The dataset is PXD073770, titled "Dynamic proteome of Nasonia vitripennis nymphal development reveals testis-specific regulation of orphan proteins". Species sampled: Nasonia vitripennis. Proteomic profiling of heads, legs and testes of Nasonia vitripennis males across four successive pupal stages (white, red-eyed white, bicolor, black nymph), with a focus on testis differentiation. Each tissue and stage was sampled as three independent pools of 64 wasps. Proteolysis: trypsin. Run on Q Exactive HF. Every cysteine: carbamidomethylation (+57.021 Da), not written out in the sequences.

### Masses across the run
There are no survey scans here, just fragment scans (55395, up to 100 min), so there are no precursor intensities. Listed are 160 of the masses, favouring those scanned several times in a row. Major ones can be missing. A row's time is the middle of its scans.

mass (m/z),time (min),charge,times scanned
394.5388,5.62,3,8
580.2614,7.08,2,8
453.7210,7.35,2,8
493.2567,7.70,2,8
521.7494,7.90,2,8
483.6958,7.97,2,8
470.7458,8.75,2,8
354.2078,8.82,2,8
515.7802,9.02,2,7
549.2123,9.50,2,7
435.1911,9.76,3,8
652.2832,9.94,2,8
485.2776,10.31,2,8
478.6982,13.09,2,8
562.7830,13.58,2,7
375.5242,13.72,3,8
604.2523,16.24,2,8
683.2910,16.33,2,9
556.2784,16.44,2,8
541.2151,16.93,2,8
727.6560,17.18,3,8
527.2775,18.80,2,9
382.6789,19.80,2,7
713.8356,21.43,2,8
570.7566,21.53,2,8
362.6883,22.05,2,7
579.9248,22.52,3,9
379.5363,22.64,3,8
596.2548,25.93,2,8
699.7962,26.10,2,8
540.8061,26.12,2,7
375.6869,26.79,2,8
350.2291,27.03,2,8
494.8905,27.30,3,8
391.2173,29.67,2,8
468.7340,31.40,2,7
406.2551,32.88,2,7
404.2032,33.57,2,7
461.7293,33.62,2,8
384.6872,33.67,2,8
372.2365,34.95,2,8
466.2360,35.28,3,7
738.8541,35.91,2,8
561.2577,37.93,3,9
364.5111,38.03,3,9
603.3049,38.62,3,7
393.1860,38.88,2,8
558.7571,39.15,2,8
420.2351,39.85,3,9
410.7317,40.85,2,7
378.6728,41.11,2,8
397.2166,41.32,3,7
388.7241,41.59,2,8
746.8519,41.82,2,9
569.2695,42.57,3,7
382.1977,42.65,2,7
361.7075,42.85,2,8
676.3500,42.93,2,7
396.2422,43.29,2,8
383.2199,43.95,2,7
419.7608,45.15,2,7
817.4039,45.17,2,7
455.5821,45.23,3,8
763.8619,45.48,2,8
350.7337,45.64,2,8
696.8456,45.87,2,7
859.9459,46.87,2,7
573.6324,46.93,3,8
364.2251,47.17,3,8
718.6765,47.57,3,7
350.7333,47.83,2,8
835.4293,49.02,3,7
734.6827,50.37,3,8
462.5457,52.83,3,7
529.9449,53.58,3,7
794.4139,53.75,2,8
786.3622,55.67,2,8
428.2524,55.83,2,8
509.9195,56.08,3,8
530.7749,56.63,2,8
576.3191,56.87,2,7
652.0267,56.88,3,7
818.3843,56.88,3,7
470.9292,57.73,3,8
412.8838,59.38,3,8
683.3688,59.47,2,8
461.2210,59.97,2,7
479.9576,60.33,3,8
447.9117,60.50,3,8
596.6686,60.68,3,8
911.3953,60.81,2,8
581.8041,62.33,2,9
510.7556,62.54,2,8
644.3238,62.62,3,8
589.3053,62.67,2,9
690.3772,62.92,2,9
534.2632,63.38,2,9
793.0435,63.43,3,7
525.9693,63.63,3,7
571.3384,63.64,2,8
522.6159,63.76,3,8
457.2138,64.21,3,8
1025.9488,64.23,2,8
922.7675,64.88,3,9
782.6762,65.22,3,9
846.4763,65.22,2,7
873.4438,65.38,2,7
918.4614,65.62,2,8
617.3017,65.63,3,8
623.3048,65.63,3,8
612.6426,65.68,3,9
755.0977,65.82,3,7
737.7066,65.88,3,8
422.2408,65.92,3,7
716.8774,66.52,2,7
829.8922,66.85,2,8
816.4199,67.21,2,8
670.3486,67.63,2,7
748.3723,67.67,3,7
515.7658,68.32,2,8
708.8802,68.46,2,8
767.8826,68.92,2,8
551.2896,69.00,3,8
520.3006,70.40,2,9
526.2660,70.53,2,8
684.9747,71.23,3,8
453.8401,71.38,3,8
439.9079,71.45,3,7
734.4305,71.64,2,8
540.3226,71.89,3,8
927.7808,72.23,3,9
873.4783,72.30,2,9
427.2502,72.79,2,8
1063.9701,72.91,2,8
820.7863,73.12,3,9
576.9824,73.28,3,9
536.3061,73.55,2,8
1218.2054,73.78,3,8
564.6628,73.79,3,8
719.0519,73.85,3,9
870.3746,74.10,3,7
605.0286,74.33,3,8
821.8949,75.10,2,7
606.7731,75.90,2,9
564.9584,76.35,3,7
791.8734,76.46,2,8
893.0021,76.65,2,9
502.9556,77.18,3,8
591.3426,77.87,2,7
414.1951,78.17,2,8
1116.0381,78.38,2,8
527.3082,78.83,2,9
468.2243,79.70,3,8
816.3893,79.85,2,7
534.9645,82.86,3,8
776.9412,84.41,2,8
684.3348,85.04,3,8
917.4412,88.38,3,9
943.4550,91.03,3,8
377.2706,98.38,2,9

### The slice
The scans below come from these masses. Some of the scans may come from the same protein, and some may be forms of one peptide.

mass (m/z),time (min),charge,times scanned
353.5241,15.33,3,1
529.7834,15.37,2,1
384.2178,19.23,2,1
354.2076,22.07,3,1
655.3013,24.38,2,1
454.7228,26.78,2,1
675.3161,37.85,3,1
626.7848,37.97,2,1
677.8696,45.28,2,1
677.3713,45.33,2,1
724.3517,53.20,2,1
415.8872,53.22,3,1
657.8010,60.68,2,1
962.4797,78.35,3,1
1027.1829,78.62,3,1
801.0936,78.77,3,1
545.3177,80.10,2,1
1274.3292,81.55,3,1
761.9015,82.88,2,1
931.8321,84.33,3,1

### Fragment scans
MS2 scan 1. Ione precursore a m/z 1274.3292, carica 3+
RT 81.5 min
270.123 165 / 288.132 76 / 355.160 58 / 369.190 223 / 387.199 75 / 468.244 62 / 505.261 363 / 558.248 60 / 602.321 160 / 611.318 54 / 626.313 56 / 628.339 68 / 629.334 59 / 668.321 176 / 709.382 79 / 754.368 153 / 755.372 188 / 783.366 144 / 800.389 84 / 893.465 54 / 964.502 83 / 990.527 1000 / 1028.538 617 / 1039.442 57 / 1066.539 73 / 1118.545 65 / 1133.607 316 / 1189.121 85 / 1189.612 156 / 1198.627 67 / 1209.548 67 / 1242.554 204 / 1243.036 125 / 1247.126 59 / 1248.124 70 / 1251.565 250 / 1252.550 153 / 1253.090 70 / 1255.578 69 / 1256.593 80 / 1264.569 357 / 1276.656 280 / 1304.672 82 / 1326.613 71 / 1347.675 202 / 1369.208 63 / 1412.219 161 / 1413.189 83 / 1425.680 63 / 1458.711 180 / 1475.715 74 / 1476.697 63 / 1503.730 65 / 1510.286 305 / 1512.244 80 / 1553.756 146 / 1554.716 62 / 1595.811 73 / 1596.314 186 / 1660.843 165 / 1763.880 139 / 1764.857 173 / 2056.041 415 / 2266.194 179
Rank 1: WTVLEGNPVSQDVQPIPQEILQAGTQPPKYPSSSK with an M+2 precursor (0.90)
From: Suppressor of G2 allele of SKP1 (100113998, A0A7M7HAG6)
Annotation: 505.261: y5, 668.321: y6 +Y, 893.465: y8 +PK, 990.527: y9 +P, 1276.656: y12 +GTQ, 1347.675: y13 +A, 1475.715: y14 +Q, 2056.041: y19, 1028.538: y19(2+), 2266.194: y21 +PI, 1133.607: y21(2+), 1304.672: y24(2+) +DVQ, 1412.219: y26(2+) +SQ, 1510.286: y28(2+) +PV, 1595.811: y30(2+) +GN, 288.132: b2 +WT, 387.199: b3 +V, 629.334: b5 +LE, 800.389: b7 +GN, 1326.613: b12, 1425.680: b13 +V, 1553.756: b14 +Q, 1763.880: b16 +PI, 1458.711: y14-17, 1189.121: y22-17(2+), 270.123: b2-18, 369.190: b3-18, 611.318: b5-18, 783.366: b7-17, 1066.539: b10-17, 355.160: int. PQE, 468.244: int. IPQE, 626.313: int. PVSQDV, 709.382: int. PQEILQ, 1596.314: y30(2+) isotope

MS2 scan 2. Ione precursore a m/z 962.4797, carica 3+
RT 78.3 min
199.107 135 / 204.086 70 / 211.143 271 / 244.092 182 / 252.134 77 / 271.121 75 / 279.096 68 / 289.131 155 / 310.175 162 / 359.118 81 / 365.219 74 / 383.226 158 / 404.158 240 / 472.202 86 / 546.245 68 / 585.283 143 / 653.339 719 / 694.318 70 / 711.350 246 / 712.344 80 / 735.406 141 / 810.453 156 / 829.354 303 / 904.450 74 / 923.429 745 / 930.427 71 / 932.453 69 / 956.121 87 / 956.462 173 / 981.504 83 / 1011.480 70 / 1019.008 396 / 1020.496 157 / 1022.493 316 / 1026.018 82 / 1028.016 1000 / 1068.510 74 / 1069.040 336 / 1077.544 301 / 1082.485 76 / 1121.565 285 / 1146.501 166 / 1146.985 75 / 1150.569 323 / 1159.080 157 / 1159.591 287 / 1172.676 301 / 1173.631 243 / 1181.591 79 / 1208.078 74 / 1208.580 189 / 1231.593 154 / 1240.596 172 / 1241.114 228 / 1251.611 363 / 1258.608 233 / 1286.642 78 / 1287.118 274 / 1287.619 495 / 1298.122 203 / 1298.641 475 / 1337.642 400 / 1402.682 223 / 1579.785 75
Rank 1: LPTASDYSLELDLAHHVVPDQCLYK with an M+1 precursor (0.99)
From: Suppressor of G2 allele of SKP1 (100113998, A0A7M7HAG6)
Annotation: 310.175: y2 +YK, 711.350: y5 +QCL, 923.429: y7 +PD, 1022.493: y8 +V, 1121.565: y9 +V, 1258.608: y10 +H, 1579.785: y13 +LAH, 904.450: y15(2+) +LD, 1069.040: y18(2+) +SLE, 1150.569: y19(2+) +Y, 1208.078: y20(2+) +D, 1251.611: y21(2+) +S, 1287.118: y22(2+) +A, 1337.642: y23(2+) +T, 211.143: b2 +LP, 383.226: b4 +TA, 585.283: b6 +SD, 981.504: b18(2+), 1231.593: b22(2+), 694.318: y5-17, 1240.596: y10-18, 365.219: b4-18, 1287.619: b12-18, 956.462: prec-17(3+), 199.107: int. PT, 244.092: int. DQ, 279.096: int. DY, 472.202: int. PTASD, 1208.580: y20(2+) isotope

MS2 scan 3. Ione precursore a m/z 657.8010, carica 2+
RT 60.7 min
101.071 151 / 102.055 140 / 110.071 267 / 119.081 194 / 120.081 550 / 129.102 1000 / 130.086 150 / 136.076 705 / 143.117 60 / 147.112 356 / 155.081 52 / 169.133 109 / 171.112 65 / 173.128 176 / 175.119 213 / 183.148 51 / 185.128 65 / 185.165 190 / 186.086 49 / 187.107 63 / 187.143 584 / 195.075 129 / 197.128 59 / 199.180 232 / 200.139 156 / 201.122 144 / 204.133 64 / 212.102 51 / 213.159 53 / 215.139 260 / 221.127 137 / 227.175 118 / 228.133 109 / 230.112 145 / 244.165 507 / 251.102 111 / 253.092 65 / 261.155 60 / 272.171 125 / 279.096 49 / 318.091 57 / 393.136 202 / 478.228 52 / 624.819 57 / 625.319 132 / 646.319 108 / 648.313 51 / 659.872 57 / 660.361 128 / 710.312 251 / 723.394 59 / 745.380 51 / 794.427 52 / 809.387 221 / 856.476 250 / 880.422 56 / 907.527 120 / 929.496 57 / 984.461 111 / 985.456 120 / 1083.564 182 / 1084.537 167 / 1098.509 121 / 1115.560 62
Rank 1: YDNLVGM(+15.99)FDPK (0.90)
From: histidine--tRNA ligase (100121501, A0A7M7Q843)
Annotation: 147.112: y1 +K, 244.165: y2 +P, 710.312: y6, 809.387: y7 +V, 279.096: b2 +YD, 393.136: b3 +N, 129.102: y1-18, 130.086: y1-17, 646.319: y6-64, 745.380: y7-64, 251.102: a2, 120.081: immonium F, 136.076: immonium Y

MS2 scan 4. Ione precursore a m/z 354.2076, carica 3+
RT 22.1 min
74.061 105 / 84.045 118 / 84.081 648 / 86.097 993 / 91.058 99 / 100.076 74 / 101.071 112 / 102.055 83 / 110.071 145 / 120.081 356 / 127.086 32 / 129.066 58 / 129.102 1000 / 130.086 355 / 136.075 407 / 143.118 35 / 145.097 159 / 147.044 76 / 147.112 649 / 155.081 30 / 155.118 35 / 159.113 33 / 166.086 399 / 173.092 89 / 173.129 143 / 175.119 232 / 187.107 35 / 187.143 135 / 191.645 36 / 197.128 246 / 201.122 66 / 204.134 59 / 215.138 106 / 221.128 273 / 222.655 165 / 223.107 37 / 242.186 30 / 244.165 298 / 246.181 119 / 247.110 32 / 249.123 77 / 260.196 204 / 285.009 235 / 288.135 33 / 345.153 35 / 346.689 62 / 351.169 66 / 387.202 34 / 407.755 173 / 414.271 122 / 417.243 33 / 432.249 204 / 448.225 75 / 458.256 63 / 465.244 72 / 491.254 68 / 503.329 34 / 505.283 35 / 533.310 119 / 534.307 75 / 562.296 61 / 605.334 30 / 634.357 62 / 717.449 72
Rank 1: VM(+15.99)PSKIEIK (0.99)
From: Suppressor of G2 allele of SKP1 (100113998, A0A7M7HAG6)
Annotation: 147.112: y1 +K, 74.061: y1(2+), 260.196: y2 +I, 717.449: y6, 407.755: y7(2+) +P, 247.110: b2 +VM(+15.99), 129.102: y1-18, 130.086: y1-17, 242.186: y2-18, 84.045: immonium E-18, 84.081: immonium K-17, 86.097: immonium L/I, 102.055: immonium E

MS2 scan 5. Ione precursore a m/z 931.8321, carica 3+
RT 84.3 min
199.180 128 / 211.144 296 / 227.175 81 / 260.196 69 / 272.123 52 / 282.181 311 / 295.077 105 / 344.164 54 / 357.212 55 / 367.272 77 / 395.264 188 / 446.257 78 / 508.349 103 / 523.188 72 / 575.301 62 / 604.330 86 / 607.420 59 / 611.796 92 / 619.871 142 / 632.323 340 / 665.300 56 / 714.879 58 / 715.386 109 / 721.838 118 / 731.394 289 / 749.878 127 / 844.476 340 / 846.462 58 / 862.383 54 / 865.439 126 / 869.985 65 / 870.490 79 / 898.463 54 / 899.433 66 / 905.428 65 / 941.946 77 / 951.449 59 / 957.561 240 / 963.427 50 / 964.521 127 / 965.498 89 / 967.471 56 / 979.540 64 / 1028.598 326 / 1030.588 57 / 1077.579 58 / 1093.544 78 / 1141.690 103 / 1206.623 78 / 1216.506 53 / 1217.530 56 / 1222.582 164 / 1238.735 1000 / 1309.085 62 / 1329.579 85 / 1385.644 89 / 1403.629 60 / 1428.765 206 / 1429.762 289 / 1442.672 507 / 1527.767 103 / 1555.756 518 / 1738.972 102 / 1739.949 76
Rank 1: LLAQLQHCEEYGIPLAIIVGEGELK (0.99)
From: histidine--tRNA ligase (100121501, A0A7M7Q843)
Annotation: 260.196: y2 +LK, 446.257: y4 +GE, 575.301: y5 +E, 632.323: y6 +G, 731.394: y7 +V, 844.476: y8 +I, 957.561: y9 +I, 1028.598: y10 +A, 1141.690: y11 +L, 1238.735: y12 +P, 619.871: y12(2+), 227.175: b2 +LL, 1093.544: b9, 1222.582: b10 +E, 611.796: b10(2+), 1385.644: b11 +Y, 1442.672: b12 +G, 721.838: b12(2+), 1555.756: b13 +I, 199.180: a2, 1527.767: a13, 211.144: int. IP, 282.181: int. PLA, 395.264: int. IPLA, 508.349: int. PLAII, 607.420: int. PLAIIV

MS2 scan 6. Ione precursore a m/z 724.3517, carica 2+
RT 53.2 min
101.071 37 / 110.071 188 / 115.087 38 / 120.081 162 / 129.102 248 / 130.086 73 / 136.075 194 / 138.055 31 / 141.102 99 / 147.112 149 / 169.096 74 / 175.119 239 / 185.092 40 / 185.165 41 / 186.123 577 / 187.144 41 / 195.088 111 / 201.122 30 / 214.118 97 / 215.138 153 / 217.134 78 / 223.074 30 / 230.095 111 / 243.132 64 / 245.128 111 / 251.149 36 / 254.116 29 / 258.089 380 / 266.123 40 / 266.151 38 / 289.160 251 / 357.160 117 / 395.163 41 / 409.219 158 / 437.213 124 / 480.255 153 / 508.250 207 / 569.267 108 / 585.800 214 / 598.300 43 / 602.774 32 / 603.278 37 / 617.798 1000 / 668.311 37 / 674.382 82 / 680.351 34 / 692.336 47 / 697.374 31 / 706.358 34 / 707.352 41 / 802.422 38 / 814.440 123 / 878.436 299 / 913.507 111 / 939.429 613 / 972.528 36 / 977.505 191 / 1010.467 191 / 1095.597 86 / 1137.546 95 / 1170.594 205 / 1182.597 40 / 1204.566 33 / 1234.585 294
Rank 1: NVPCVGM(+15.99)SLGIER (0.90)
From: histidine--tRNA ligase (100121501, A0A7M7Q843)
Annotation: 175.119: y1 +R, 674.382: y6, 878.436: y8 +GM(+15.99), 977.505: y9 +V, 1137.546: y10 +C, 569.267: y10(2+), 1234.585: y11 +P, 617.798: y11(2+), 214.118: b2 +NV, 814.440: y8-64, 913.507: y9-64, 480.255: y9-18(2+), 1170.594: y11-64, 585.800: y11-64(2+), 186.123: a2, 357.160: int. VPC

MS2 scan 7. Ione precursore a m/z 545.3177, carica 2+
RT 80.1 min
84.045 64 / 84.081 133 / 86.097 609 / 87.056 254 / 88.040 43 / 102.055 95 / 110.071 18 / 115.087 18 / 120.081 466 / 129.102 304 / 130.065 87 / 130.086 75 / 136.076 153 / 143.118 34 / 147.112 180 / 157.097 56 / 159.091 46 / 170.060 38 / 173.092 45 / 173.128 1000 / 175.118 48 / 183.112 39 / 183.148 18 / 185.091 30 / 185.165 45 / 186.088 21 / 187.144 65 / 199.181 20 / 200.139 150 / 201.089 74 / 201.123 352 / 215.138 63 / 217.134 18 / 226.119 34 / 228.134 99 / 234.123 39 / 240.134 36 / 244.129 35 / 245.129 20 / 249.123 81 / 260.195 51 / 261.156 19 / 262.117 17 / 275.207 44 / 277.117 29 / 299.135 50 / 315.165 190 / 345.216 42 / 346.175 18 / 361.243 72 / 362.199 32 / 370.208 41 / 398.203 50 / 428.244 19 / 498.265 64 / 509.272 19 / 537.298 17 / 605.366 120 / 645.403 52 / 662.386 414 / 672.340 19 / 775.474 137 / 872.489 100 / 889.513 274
Rank 1: SLNLGPFTIK (0.99)
From: histidine--tRNA ligase (100121501, A0A7M7Q843)
Annotation: 147.112: y1 +K, 260.195: y2 +I, 361.243: y3 +T, 605.366: y5 +PF, 662.386: y6 +G, 775.474: y7 +L, 889.513: y8 +N, 201.123: b2 +SL, 315.165: b3 +N, 428.244: b4 +L, 129.102: y1-18, 130.086: y1-17, 872.489: y8-17, 183.112: b2-18, 173.128: a2, 187.144: int. TI-28, 200.139: int. LN-28, 215.138: int. TI, 217.134: int. PF-28, 228.134: int. LN, 245.129: int. PF, 249.123: int. FT, 346.175: int. PFT, 84.081: immonium K-17, 86.097: immonium L/I, 87.056: immonium N, 120.081: immonium F

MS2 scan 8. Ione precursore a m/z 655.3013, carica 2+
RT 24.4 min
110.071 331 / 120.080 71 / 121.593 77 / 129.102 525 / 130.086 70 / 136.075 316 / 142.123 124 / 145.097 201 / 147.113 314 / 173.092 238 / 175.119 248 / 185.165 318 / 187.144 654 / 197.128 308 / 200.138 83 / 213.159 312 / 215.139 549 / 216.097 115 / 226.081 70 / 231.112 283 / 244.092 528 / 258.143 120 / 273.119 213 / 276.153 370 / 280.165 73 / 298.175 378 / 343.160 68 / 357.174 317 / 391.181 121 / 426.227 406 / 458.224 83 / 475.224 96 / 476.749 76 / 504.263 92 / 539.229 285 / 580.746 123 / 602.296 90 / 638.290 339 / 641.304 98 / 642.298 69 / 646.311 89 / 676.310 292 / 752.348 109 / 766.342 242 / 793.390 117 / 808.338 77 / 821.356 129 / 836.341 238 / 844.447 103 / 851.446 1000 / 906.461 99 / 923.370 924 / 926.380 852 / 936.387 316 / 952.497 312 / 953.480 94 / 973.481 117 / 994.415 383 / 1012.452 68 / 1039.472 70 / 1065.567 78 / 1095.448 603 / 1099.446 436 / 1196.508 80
Rank 1: LTTASCGDIDEK (0.99)
From: histidine--tRNA ligase (100121501, A0A7M7Q843)
Annotation: 147.113: y1 +K, 276.153: y2 +E, 391.181: y3 +D, 504.263: y4 +I, 676.310: y6 +GD, 836.341: y7 +C, 923.370: y8 +S, 994.415: y9 +A, 1095.448: y10 +T, 1196.508: y11 +T, 215.139: b2 +LT, 129.102: y1-18, 130.086: y1-17, 258.143: y2-18, 539.229: y10-18(2+), 197.128: b2-18, 298.175: b3-18, 187.144: a2
Likely interfering peptide: ASNICQYENGR, charge 2, m/z 656.29; its peaks: 175.119: y1, 273.119: b3, 475.224: y4, 638.290: y5, 766.342: y6

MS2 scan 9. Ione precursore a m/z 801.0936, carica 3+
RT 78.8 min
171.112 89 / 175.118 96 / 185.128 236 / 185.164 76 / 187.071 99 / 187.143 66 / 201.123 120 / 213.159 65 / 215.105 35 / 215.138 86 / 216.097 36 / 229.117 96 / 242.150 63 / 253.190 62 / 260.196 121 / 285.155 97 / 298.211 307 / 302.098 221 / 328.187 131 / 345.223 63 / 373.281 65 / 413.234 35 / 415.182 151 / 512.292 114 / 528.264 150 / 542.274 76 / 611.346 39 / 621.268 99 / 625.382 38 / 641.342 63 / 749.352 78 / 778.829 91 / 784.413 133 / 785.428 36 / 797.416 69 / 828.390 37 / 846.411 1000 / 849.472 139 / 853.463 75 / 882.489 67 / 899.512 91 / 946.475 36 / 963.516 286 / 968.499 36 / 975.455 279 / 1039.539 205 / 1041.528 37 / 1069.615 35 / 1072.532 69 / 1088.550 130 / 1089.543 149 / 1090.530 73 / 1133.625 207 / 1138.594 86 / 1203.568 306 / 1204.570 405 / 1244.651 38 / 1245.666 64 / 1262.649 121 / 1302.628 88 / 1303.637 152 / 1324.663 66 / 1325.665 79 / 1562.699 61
Rank 1: DADLLKQPSAVEGINSM(+15.99)ELLLK with an M+1 precursor (0.99)
From: histidine--tRNA ligase (100121501, A0A7M7Q843)
Annotation: 260.196: y2 +LK, 373.281: y3 +L, 187.143: y3(2+), 849.472: y7, 963.516: y8 +N, 1133.625: y10 +GI, 1262.649: y11 +E, 187.071: b2 +DA, 302.098: b3 +D, 415.182: b4 +L, 528.264: b5 +L, 784.413: b7 +KQ, 968.499: b9 +PS, 1039.539: b10 +A, 1138.594: b11 +V, 1324.663: b13 +EG, 899.512: y8-64, 1069.615: y10-64, 1244.651: y11-18, 285.155: int. GIN, 1325.665: b13 isotope

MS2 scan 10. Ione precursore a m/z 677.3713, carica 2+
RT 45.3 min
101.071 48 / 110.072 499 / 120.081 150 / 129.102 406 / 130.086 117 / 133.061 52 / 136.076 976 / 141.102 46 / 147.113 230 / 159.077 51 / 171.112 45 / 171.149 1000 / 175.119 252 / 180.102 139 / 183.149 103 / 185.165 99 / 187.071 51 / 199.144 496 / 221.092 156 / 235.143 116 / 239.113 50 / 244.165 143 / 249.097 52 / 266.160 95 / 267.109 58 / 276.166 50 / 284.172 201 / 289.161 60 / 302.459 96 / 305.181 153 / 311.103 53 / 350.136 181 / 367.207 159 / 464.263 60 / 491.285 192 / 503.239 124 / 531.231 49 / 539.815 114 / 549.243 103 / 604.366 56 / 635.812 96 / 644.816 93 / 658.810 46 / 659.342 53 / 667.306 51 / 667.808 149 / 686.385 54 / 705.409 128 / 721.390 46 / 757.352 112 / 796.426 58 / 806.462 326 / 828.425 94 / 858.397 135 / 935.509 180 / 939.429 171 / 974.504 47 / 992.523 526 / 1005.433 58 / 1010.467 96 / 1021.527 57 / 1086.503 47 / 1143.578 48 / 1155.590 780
Rank 1: VVYGETTLSVSAK (0.90)
From: Suppressor of G2 allele of SKP1 (100113998, A0A7M7HAG6)
Annotation: 147.113: y1 +K, 305.181: y3 +SA, 491.285: y5 +SV, 604.366: y6 +L, 705.409: y7 +T, 806.462: y8 +T, 935.509: y9 +E, 992.523: y10 +G, 1155.590: y11 +Y, 199.144: b2 +VV, 129.102: y1-18, 130.086: y1-17, 974.504: y10-18, 171.149: a2, 159.077: int. SA, 187.071: int. GE, 221.092: int. YG, 350.136: int. YGE, 136.076: immonium Y

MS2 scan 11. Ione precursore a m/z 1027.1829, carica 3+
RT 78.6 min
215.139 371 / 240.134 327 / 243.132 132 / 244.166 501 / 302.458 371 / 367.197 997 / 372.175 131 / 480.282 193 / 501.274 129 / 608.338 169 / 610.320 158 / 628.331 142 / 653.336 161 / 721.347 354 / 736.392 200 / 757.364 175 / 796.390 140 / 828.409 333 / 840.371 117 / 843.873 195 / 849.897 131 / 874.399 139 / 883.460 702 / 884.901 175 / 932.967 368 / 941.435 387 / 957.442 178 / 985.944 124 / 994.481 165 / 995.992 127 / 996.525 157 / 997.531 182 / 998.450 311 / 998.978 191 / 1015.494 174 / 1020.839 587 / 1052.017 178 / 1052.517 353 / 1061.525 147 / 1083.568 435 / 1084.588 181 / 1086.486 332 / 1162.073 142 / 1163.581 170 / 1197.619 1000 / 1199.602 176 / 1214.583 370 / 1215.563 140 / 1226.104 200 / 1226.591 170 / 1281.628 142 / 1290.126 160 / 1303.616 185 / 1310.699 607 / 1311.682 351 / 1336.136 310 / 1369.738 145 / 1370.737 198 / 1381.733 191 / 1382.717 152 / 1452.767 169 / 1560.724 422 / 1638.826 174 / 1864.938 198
Rank 1: EIEKQEAEEKPEGEAALNSLFQQIYGK with an M+1 precursor (0.99)
From: Suppressor of G2 allele of SKP1 (100113998, A0A7M7HAG6)
Annotation: 367.197: y3 +YGK, 480.282: y4 +I, 608.338: y5 +Q, 736.392: y6 +Q, 883.460: y7 +F, 996.525: y8 +L, 1083.568: y9 +S, 1197.619: y10 +N, 1310.699: y11 +L, 1381.733: y12 +A, 1452.767: y13 +A, 1638.826: y15 +GE, 1864.938: y17 +PE, 932.967: y17(2+), 1061.525: y19(2+) +EK, 1226.104: y22(2+) +EAE, 1290.126: y23(2+) +Q, 243.132: b2 +EI, 372.175: b3 +E, 628.331: b5 +KQ, 757.364: b6 +E, 828.409: b7 +A, 957.442: b8 +E, 1086.486: b9 +E, 1214.583: b10 +K, 884.901: b16(2+), 941.435: b17(2+) +L, 1052.517: y19-18(2+), 1281.628: y23-17(2+), 610.320: b5-18, 840.371: b15-18(2+), 215.139: a2, 1020.839: prec-18(3+), 997.531: y8 isotope

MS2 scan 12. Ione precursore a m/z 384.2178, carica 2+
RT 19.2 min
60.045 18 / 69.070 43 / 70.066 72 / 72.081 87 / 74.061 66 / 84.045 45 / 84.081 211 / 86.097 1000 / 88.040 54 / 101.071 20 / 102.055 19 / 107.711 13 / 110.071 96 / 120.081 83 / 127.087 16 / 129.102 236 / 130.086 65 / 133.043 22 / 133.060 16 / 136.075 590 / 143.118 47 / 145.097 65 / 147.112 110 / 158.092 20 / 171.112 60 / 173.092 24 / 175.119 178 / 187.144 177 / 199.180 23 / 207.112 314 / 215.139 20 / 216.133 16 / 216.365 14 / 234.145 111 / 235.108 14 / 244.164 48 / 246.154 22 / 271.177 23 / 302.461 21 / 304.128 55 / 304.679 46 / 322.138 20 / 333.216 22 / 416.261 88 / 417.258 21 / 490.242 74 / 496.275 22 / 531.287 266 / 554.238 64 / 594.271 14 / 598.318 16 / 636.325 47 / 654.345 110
Rank 1: IGTYVSK (0.95)
From: histidine--tRNA ligase (100121501, A0A7M7Q843)
Annotation: 147.112: y1 +K, 234.145: y2 +S, 333.216: y3 +V, 496.275: y4 +Y, 654.345: y6 +GT, 171.112: b2 +IG, 129.102: y1-18, 130.086: y1-17, 216.133: y2-18, 143.118: a2, 244.164: a3, 304.128: int. GTY-18, 322.138: int. GTY, 60.045: immonium S, 72.081: immonium V, 74.061: immonium T, 84.081: immonium K-17, 86.097: immonium L/I, 136.075: immonium Y

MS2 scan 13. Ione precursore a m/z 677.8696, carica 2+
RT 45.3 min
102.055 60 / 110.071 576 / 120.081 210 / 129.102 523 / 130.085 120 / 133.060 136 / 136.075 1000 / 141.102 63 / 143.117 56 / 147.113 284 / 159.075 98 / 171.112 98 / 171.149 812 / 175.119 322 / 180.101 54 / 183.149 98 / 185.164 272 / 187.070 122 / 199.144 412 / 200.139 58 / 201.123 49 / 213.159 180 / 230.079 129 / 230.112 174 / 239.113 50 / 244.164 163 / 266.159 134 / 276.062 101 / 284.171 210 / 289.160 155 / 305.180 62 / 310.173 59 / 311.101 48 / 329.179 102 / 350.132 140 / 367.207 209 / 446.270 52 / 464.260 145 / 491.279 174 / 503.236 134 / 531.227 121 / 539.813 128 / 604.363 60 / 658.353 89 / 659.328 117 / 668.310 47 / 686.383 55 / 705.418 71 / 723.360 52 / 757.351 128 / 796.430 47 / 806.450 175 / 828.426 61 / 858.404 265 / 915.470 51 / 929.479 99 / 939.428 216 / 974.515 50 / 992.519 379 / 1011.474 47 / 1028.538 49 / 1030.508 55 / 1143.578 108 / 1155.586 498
Rank 1: VVYGETTLSVSAK with an M+1 precursor (0.99)
From: Suppressor of G2 allele of SKP1 (100113998, A0A7M7HAG6)
Annotation: 147.113: y1 +K, 305.180: y3 +SA, 491.279: y5 +SV, 604.363: y6 +L, 705.418: y7 +T, 806.450: y8 +T, 992.519: y10 +GE, 1155.586: y11 +Y, 199.144: b2 +VV, 129.102: y1-18, 130.085: y1-17, 200.139: y2-18, 201.123: y2-17, 974.515: y10-18, 171.149: a2, 350.132: int. YGE, 102.055: immonium E, 136.075: immonium Y

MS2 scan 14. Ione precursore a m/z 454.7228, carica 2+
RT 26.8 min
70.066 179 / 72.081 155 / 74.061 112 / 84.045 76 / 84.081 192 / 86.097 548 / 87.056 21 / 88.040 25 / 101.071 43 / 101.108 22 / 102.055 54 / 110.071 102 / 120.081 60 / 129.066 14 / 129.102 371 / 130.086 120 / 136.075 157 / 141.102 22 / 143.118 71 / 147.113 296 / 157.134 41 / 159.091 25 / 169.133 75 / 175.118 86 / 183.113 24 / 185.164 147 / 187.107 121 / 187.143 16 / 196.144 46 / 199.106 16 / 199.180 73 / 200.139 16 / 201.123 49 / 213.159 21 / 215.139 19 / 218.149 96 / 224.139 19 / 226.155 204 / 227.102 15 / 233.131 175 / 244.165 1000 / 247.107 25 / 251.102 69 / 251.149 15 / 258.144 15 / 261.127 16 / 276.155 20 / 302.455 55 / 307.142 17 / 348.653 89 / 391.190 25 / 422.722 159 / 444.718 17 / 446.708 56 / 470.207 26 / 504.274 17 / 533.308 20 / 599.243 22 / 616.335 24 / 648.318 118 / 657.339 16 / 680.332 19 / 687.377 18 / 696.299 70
Rank 1: M(+15.99)IDKEEK (0.55); or something else (0.45)
Annotation: 147.113: y1 +K, 276.155: y2 +E, 648.318: y5 +DKE, 261.127: b2 +M(+15.99)I, 129.102: y1-18, 130.086: y1-17, 258.144: y2-18, 233.131: a2, 422.722: prec-64(2+), 84.045: immonium E-18, 84.081: immonium K-17, 86.097: immonium L/I, 88.040: immonium D, 101.108: immonium K, 102.055: immonium E

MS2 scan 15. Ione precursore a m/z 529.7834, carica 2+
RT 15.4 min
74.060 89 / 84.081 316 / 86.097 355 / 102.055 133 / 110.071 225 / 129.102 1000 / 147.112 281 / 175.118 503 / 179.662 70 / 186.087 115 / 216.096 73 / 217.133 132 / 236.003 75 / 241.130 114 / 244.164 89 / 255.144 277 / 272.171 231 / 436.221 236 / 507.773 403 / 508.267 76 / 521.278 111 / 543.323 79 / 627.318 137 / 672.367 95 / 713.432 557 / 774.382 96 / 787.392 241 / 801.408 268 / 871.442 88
Rank 1: TREEASIPR (0.99)
From: histidine--tRNA ligase (100121501, A0A7M7Q843)
Annotation: 175.118: y1 +R, 272.171: y2 +P, 543.323: y5 +ASI, 672.367: y6 +E, 801.408: y7 +E, 787.392: b7, 255.144: y2-17, 241.130: b2-17, 74.060: a1, 86.097: immonium L/I, 102.055: immonium E

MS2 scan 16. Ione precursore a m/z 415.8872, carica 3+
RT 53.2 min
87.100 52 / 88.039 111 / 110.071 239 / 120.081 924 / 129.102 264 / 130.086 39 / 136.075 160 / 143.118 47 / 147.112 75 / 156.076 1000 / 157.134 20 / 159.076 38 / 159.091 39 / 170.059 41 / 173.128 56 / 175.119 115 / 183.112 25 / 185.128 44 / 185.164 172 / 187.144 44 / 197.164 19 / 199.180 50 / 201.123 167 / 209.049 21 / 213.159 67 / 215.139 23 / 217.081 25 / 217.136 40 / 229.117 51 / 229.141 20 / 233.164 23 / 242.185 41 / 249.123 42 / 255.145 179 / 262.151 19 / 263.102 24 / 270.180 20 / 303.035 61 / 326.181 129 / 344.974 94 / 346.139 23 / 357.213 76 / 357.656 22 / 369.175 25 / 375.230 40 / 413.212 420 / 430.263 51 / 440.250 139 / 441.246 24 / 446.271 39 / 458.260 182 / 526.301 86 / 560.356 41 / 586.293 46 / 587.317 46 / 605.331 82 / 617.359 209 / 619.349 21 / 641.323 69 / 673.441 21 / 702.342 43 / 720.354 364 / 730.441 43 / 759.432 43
Rank 1: KLDTFDLSAVH (0.99)
From: histidine--tRNA ligase (100121501, A0A7M7Q843)
Annotation: 156.076: y1 +H, 255.145: y2 +V, 326.181: y3 +A, 413.212: y4 +S, 526.301: y5 +L, 641.323: y6 +D, 242.185: b2 +KL, 357.213: b3 +D, 458.260: b4 +T, 605.331: b5 +F, 720.354: b6 +D, 440.250: b4-18, 587.317: b5-18, 702.342: b6-18, 430.263: a4, 159.076: int. SA, 173.128: int. LS-28, 183.112: int. LS-18, 201.123: int. LS, 217.081: int. DT, 229.117: int. LD, 249.123: int. TF, 263.102: int. FD, 88.039: immonium D, 110.071: immonium H, 120.081: immonium F

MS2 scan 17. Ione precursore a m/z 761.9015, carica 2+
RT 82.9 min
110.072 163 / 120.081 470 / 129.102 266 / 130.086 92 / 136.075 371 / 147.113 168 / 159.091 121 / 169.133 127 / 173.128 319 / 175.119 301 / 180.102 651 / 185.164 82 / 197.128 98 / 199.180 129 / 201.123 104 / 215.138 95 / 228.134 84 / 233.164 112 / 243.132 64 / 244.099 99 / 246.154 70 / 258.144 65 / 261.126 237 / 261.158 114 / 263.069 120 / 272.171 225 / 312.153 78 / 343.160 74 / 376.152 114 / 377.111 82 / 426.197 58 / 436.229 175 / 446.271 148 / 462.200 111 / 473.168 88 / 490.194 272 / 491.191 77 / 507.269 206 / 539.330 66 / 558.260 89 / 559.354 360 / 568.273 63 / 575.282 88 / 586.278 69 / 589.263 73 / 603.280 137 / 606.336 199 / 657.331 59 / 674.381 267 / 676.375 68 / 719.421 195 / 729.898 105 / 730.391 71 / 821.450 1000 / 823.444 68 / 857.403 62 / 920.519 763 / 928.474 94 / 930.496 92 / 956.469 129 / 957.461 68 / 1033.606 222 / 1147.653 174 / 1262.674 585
Rank 1: IM(+15.99)DNLVFDLSLAR (0.99)
From: histidine--tRNA ligase (100121501, A0A7M7Q843)
Annotation: 175.119: y1 +R, 246.154: y2 +A, 446.271: y4 +SL, 559.354: y5 +L, 674.381: y6 +D, 821.450: y7 +F, 920.519: y8 +V, 1033.606: y9 +L, 1147.653: y10 +N, 1262.674: y11 +D, 261.126: b2 +IM(+15.99), 376.152: b3 +D, 490.194: b4 +N, 603.280: b5 +L, 197.128: b2-64, 312.153: b3-64, 426.197: b4-64, 473.168: b4-17, 462.200: a4, 575.282: a5, 729.898: prec-64(2+), 173.128: int. LS-28, 201.123: int. LS, 228.134: int. NL, 263.069: int. M(+15.99)D, 343.160: int. DNL, 377.111: int. M(+15.99)DN, 120.081: immonium F

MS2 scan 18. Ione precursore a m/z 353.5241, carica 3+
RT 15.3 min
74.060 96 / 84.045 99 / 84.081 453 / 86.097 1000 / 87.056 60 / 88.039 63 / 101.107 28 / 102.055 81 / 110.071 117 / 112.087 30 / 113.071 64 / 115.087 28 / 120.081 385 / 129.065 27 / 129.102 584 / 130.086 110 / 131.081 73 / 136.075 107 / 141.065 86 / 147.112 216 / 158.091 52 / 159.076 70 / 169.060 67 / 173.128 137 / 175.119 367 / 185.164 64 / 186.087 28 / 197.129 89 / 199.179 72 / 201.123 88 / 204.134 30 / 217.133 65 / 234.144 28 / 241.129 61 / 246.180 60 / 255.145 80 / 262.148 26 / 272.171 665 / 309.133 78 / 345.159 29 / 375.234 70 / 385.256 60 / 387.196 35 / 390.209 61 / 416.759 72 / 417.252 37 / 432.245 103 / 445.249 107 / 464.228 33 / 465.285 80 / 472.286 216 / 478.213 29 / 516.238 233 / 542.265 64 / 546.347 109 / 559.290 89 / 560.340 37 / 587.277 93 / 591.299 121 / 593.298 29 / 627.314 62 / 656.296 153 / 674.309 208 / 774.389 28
Rank 1: TREEASIPR (0.99)
From: histidine--tRNA ligase (100121501, A0A7M7Q843)
Annotation: 175.119: y1 +R, 272.171: y2 +P, 385.256: y3 +I, 472.286: y4 +S, 387.196: b3 +TRE, 516.238: b4 +E, 587.277: b5 +A, 674.309: b6 +S, 158.091: y1-17, 255.145: y2-17, 241.129: b2-17, 656.296: b6-18, 74.060: a1, 131.081: int. AS-28, 141.065: int. AS-18, 159.076: int. AS, 173.128: int. SI-28, 201.123: int. SI, 84.045: immonium E-18, 86.097: immonium L/I, 102.055: immonium E, 112.087: immonium R-17

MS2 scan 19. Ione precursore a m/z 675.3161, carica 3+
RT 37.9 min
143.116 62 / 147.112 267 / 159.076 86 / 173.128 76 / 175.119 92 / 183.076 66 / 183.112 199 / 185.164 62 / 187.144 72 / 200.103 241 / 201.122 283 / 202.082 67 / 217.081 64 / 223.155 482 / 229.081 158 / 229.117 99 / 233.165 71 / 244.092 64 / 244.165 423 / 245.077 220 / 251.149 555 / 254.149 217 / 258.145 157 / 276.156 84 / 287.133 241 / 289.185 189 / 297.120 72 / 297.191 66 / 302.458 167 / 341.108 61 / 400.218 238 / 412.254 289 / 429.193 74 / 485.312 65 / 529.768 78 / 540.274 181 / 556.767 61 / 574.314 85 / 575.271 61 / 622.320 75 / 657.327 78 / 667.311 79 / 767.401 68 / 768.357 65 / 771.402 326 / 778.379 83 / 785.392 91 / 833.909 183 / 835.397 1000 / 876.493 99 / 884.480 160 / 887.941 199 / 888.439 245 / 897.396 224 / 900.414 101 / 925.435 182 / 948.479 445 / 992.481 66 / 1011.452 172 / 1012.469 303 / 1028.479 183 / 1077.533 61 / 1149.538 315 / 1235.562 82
Rank 1: (+42.01)-ADEPAKNEVQDNQMPAPK (0.99)
From: Suppressor of G2 allele of SKP1 (100113998, A0A7M7HAG6)
Annotation: 147.112: y1 +K, 244.165: y2 +P, 412.254: y4 +PA, 785.392: y7 +NQM, 900.414: y8 +D, 1028.479: y9 +Q, 833.909: y15(2+), 229.081: b2 +(+42.01)-AD, 768.357: b7, 897.396: b8 +E, 297.191: y3-18, 1011.452: y9-17, 1012.469: prec(2+)
Likely interfering peptide: LSAQLGGM(+15.99)GELQK, charge 2, m/z 674.35; its peaks: 201.122: b2, 400.218: b4, 574.314: y5, 778.379: y7, 835.397: y8, 948.479: y9

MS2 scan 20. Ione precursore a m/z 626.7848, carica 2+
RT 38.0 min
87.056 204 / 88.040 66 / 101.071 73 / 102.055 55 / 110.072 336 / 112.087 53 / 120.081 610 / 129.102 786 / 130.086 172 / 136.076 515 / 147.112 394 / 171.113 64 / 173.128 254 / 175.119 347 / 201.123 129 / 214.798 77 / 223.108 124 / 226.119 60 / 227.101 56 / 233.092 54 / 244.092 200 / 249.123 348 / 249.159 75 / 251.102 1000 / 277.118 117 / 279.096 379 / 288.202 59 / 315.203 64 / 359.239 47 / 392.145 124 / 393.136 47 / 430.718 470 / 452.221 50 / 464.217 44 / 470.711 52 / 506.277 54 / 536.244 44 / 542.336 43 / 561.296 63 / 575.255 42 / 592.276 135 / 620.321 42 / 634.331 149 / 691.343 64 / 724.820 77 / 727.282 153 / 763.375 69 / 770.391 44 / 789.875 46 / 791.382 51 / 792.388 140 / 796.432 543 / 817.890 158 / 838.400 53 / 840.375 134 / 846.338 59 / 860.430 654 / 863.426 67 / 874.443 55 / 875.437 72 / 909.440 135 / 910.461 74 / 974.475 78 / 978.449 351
Rank 1: DYNPEQM(+15.99)ALR (0.99)
From: histidine--tRNA ligase (100121501, A0A7M7Q843)
Annotation: 175.119: y1 +R, 288.202: y2 +L, 359.239: y3 +A, 506.277: y4 +M(+15.99), 634.331: y5 +Q, 763.375: y6 +E, 860.430: y7 +P, 430.718: y7(2+), 974.475: y8 +N, 279.096: b2 +DY, 393.136: b3 +N, 796.432: y7-64, 88.040: a1, 251.102: a2, 87.056: immonium N, 101.071: immonium Q, 102.055: immonium E, 112.087: immonium R-17, 136.076: immonium Y

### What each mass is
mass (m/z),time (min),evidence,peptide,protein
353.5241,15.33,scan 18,TREEASIPR,histidine--tRNA ligase (A0A7M7Q843)
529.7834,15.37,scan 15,TREEASIPR,histidine--tRNA ligase (A0A7M7Q843)
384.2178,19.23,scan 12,IGTYVSK,histidine--tRNA ligase (A0A7M7Q843)
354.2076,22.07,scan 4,VM(+15.99)PSKIEIK,Suppressor of G2 allele of SKP1 (A0A7M7HAG6)
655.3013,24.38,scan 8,LTTASCGDIDEK,histidine--tRNA ligase (A0A7M7Q843)
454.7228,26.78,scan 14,M(+15.99)IDKEEK (uncertain),-
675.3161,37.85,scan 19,(+42.01)-ADEPAKNEVQDNQMPAPK,Suppressor of G2 allele of SKP1 (A0A7M7HAG6)
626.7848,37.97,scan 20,DYNPEQM(+15.99)ALR,histidine--tRNA ligase (A0A7M7Q843)
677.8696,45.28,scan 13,VVYGETTLSVSAK with an M+1 precursor,Suppressor of G2 allele of SKP1 (A0A7M7HAG6)
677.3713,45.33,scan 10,VVYGETTLSVSAK,Suppressor of G2 allele of SKP1 (A0A7M7HAG6)
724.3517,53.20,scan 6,NVPCVGM(+15.99)SLGIER,histidine--tRNA ligase (A0A7M7Q843)
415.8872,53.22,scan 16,KLDTFDLSAVH,histidine--tRNA ligase (A0A7M7Q843)
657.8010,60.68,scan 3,YDNLVGM(+15.99)FDPK,histidine--tRNA ligase (A0A7M7Q843)
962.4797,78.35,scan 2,LPTASDYSLELDLAHHVVPDQCLYK with an M+1 precursor,Suppressor of G2 allele of SKP1 (A0A7M7HAG6)
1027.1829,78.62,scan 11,EIEKQEAEEKPEGEAALNSLFQQIYGK with an M+1 precursor,Suppressor of G2 allele of SKP1 (A0A7M7HAG6)
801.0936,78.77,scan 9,DADLLKQPSAVEGINSM(+15.99)ELLLK with an M+1 precursor,histidine--tRNA ligase (A0A7M7Q843)
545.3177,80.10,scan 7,SLNLGPFTIK,histidine--tRNA ligase (A0A7M7Q843)
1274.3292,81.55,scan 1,WTVLEGNPVSQDVQPIPQEILQAGTQPPKYPSSSK with an M+2 precursor,Suppressor of G2 allele of SKP1 (A0A7M7HAG6)
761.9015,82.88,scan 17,IM(+15.99)DNLVFDLSLAR,histidine--tRNA ligase (A0A7M7Q843)
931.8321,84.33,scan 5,LLAQLQHCEEYGIPLAIIVGEGELK,histidine--tRNA ligase (A0A7M7Q843)

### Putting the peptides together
- Scans 1, 2, 4, 10, 11, 13 and 19: 6 peptides of Suppressor of G2 allele of SKP1 (100113998, A0A7M7HAG6). These scans cover residues 2-19, 45-91, 100-134 and 145-171 of its 219 residues.
- Scans 3, 5, 6, 7, 8, 9, 12, 15, 16, 17, 18 and 20: 11 peptides of histidine--tRNA ligase (100121501, A0A7M7Q843). These scans cover residues 129-140, 175-184, 312-321, 378-384, 397-418, 425-437, 467-477, 480-492, 552-576, 587-595 and 605-615 of its 615 residues.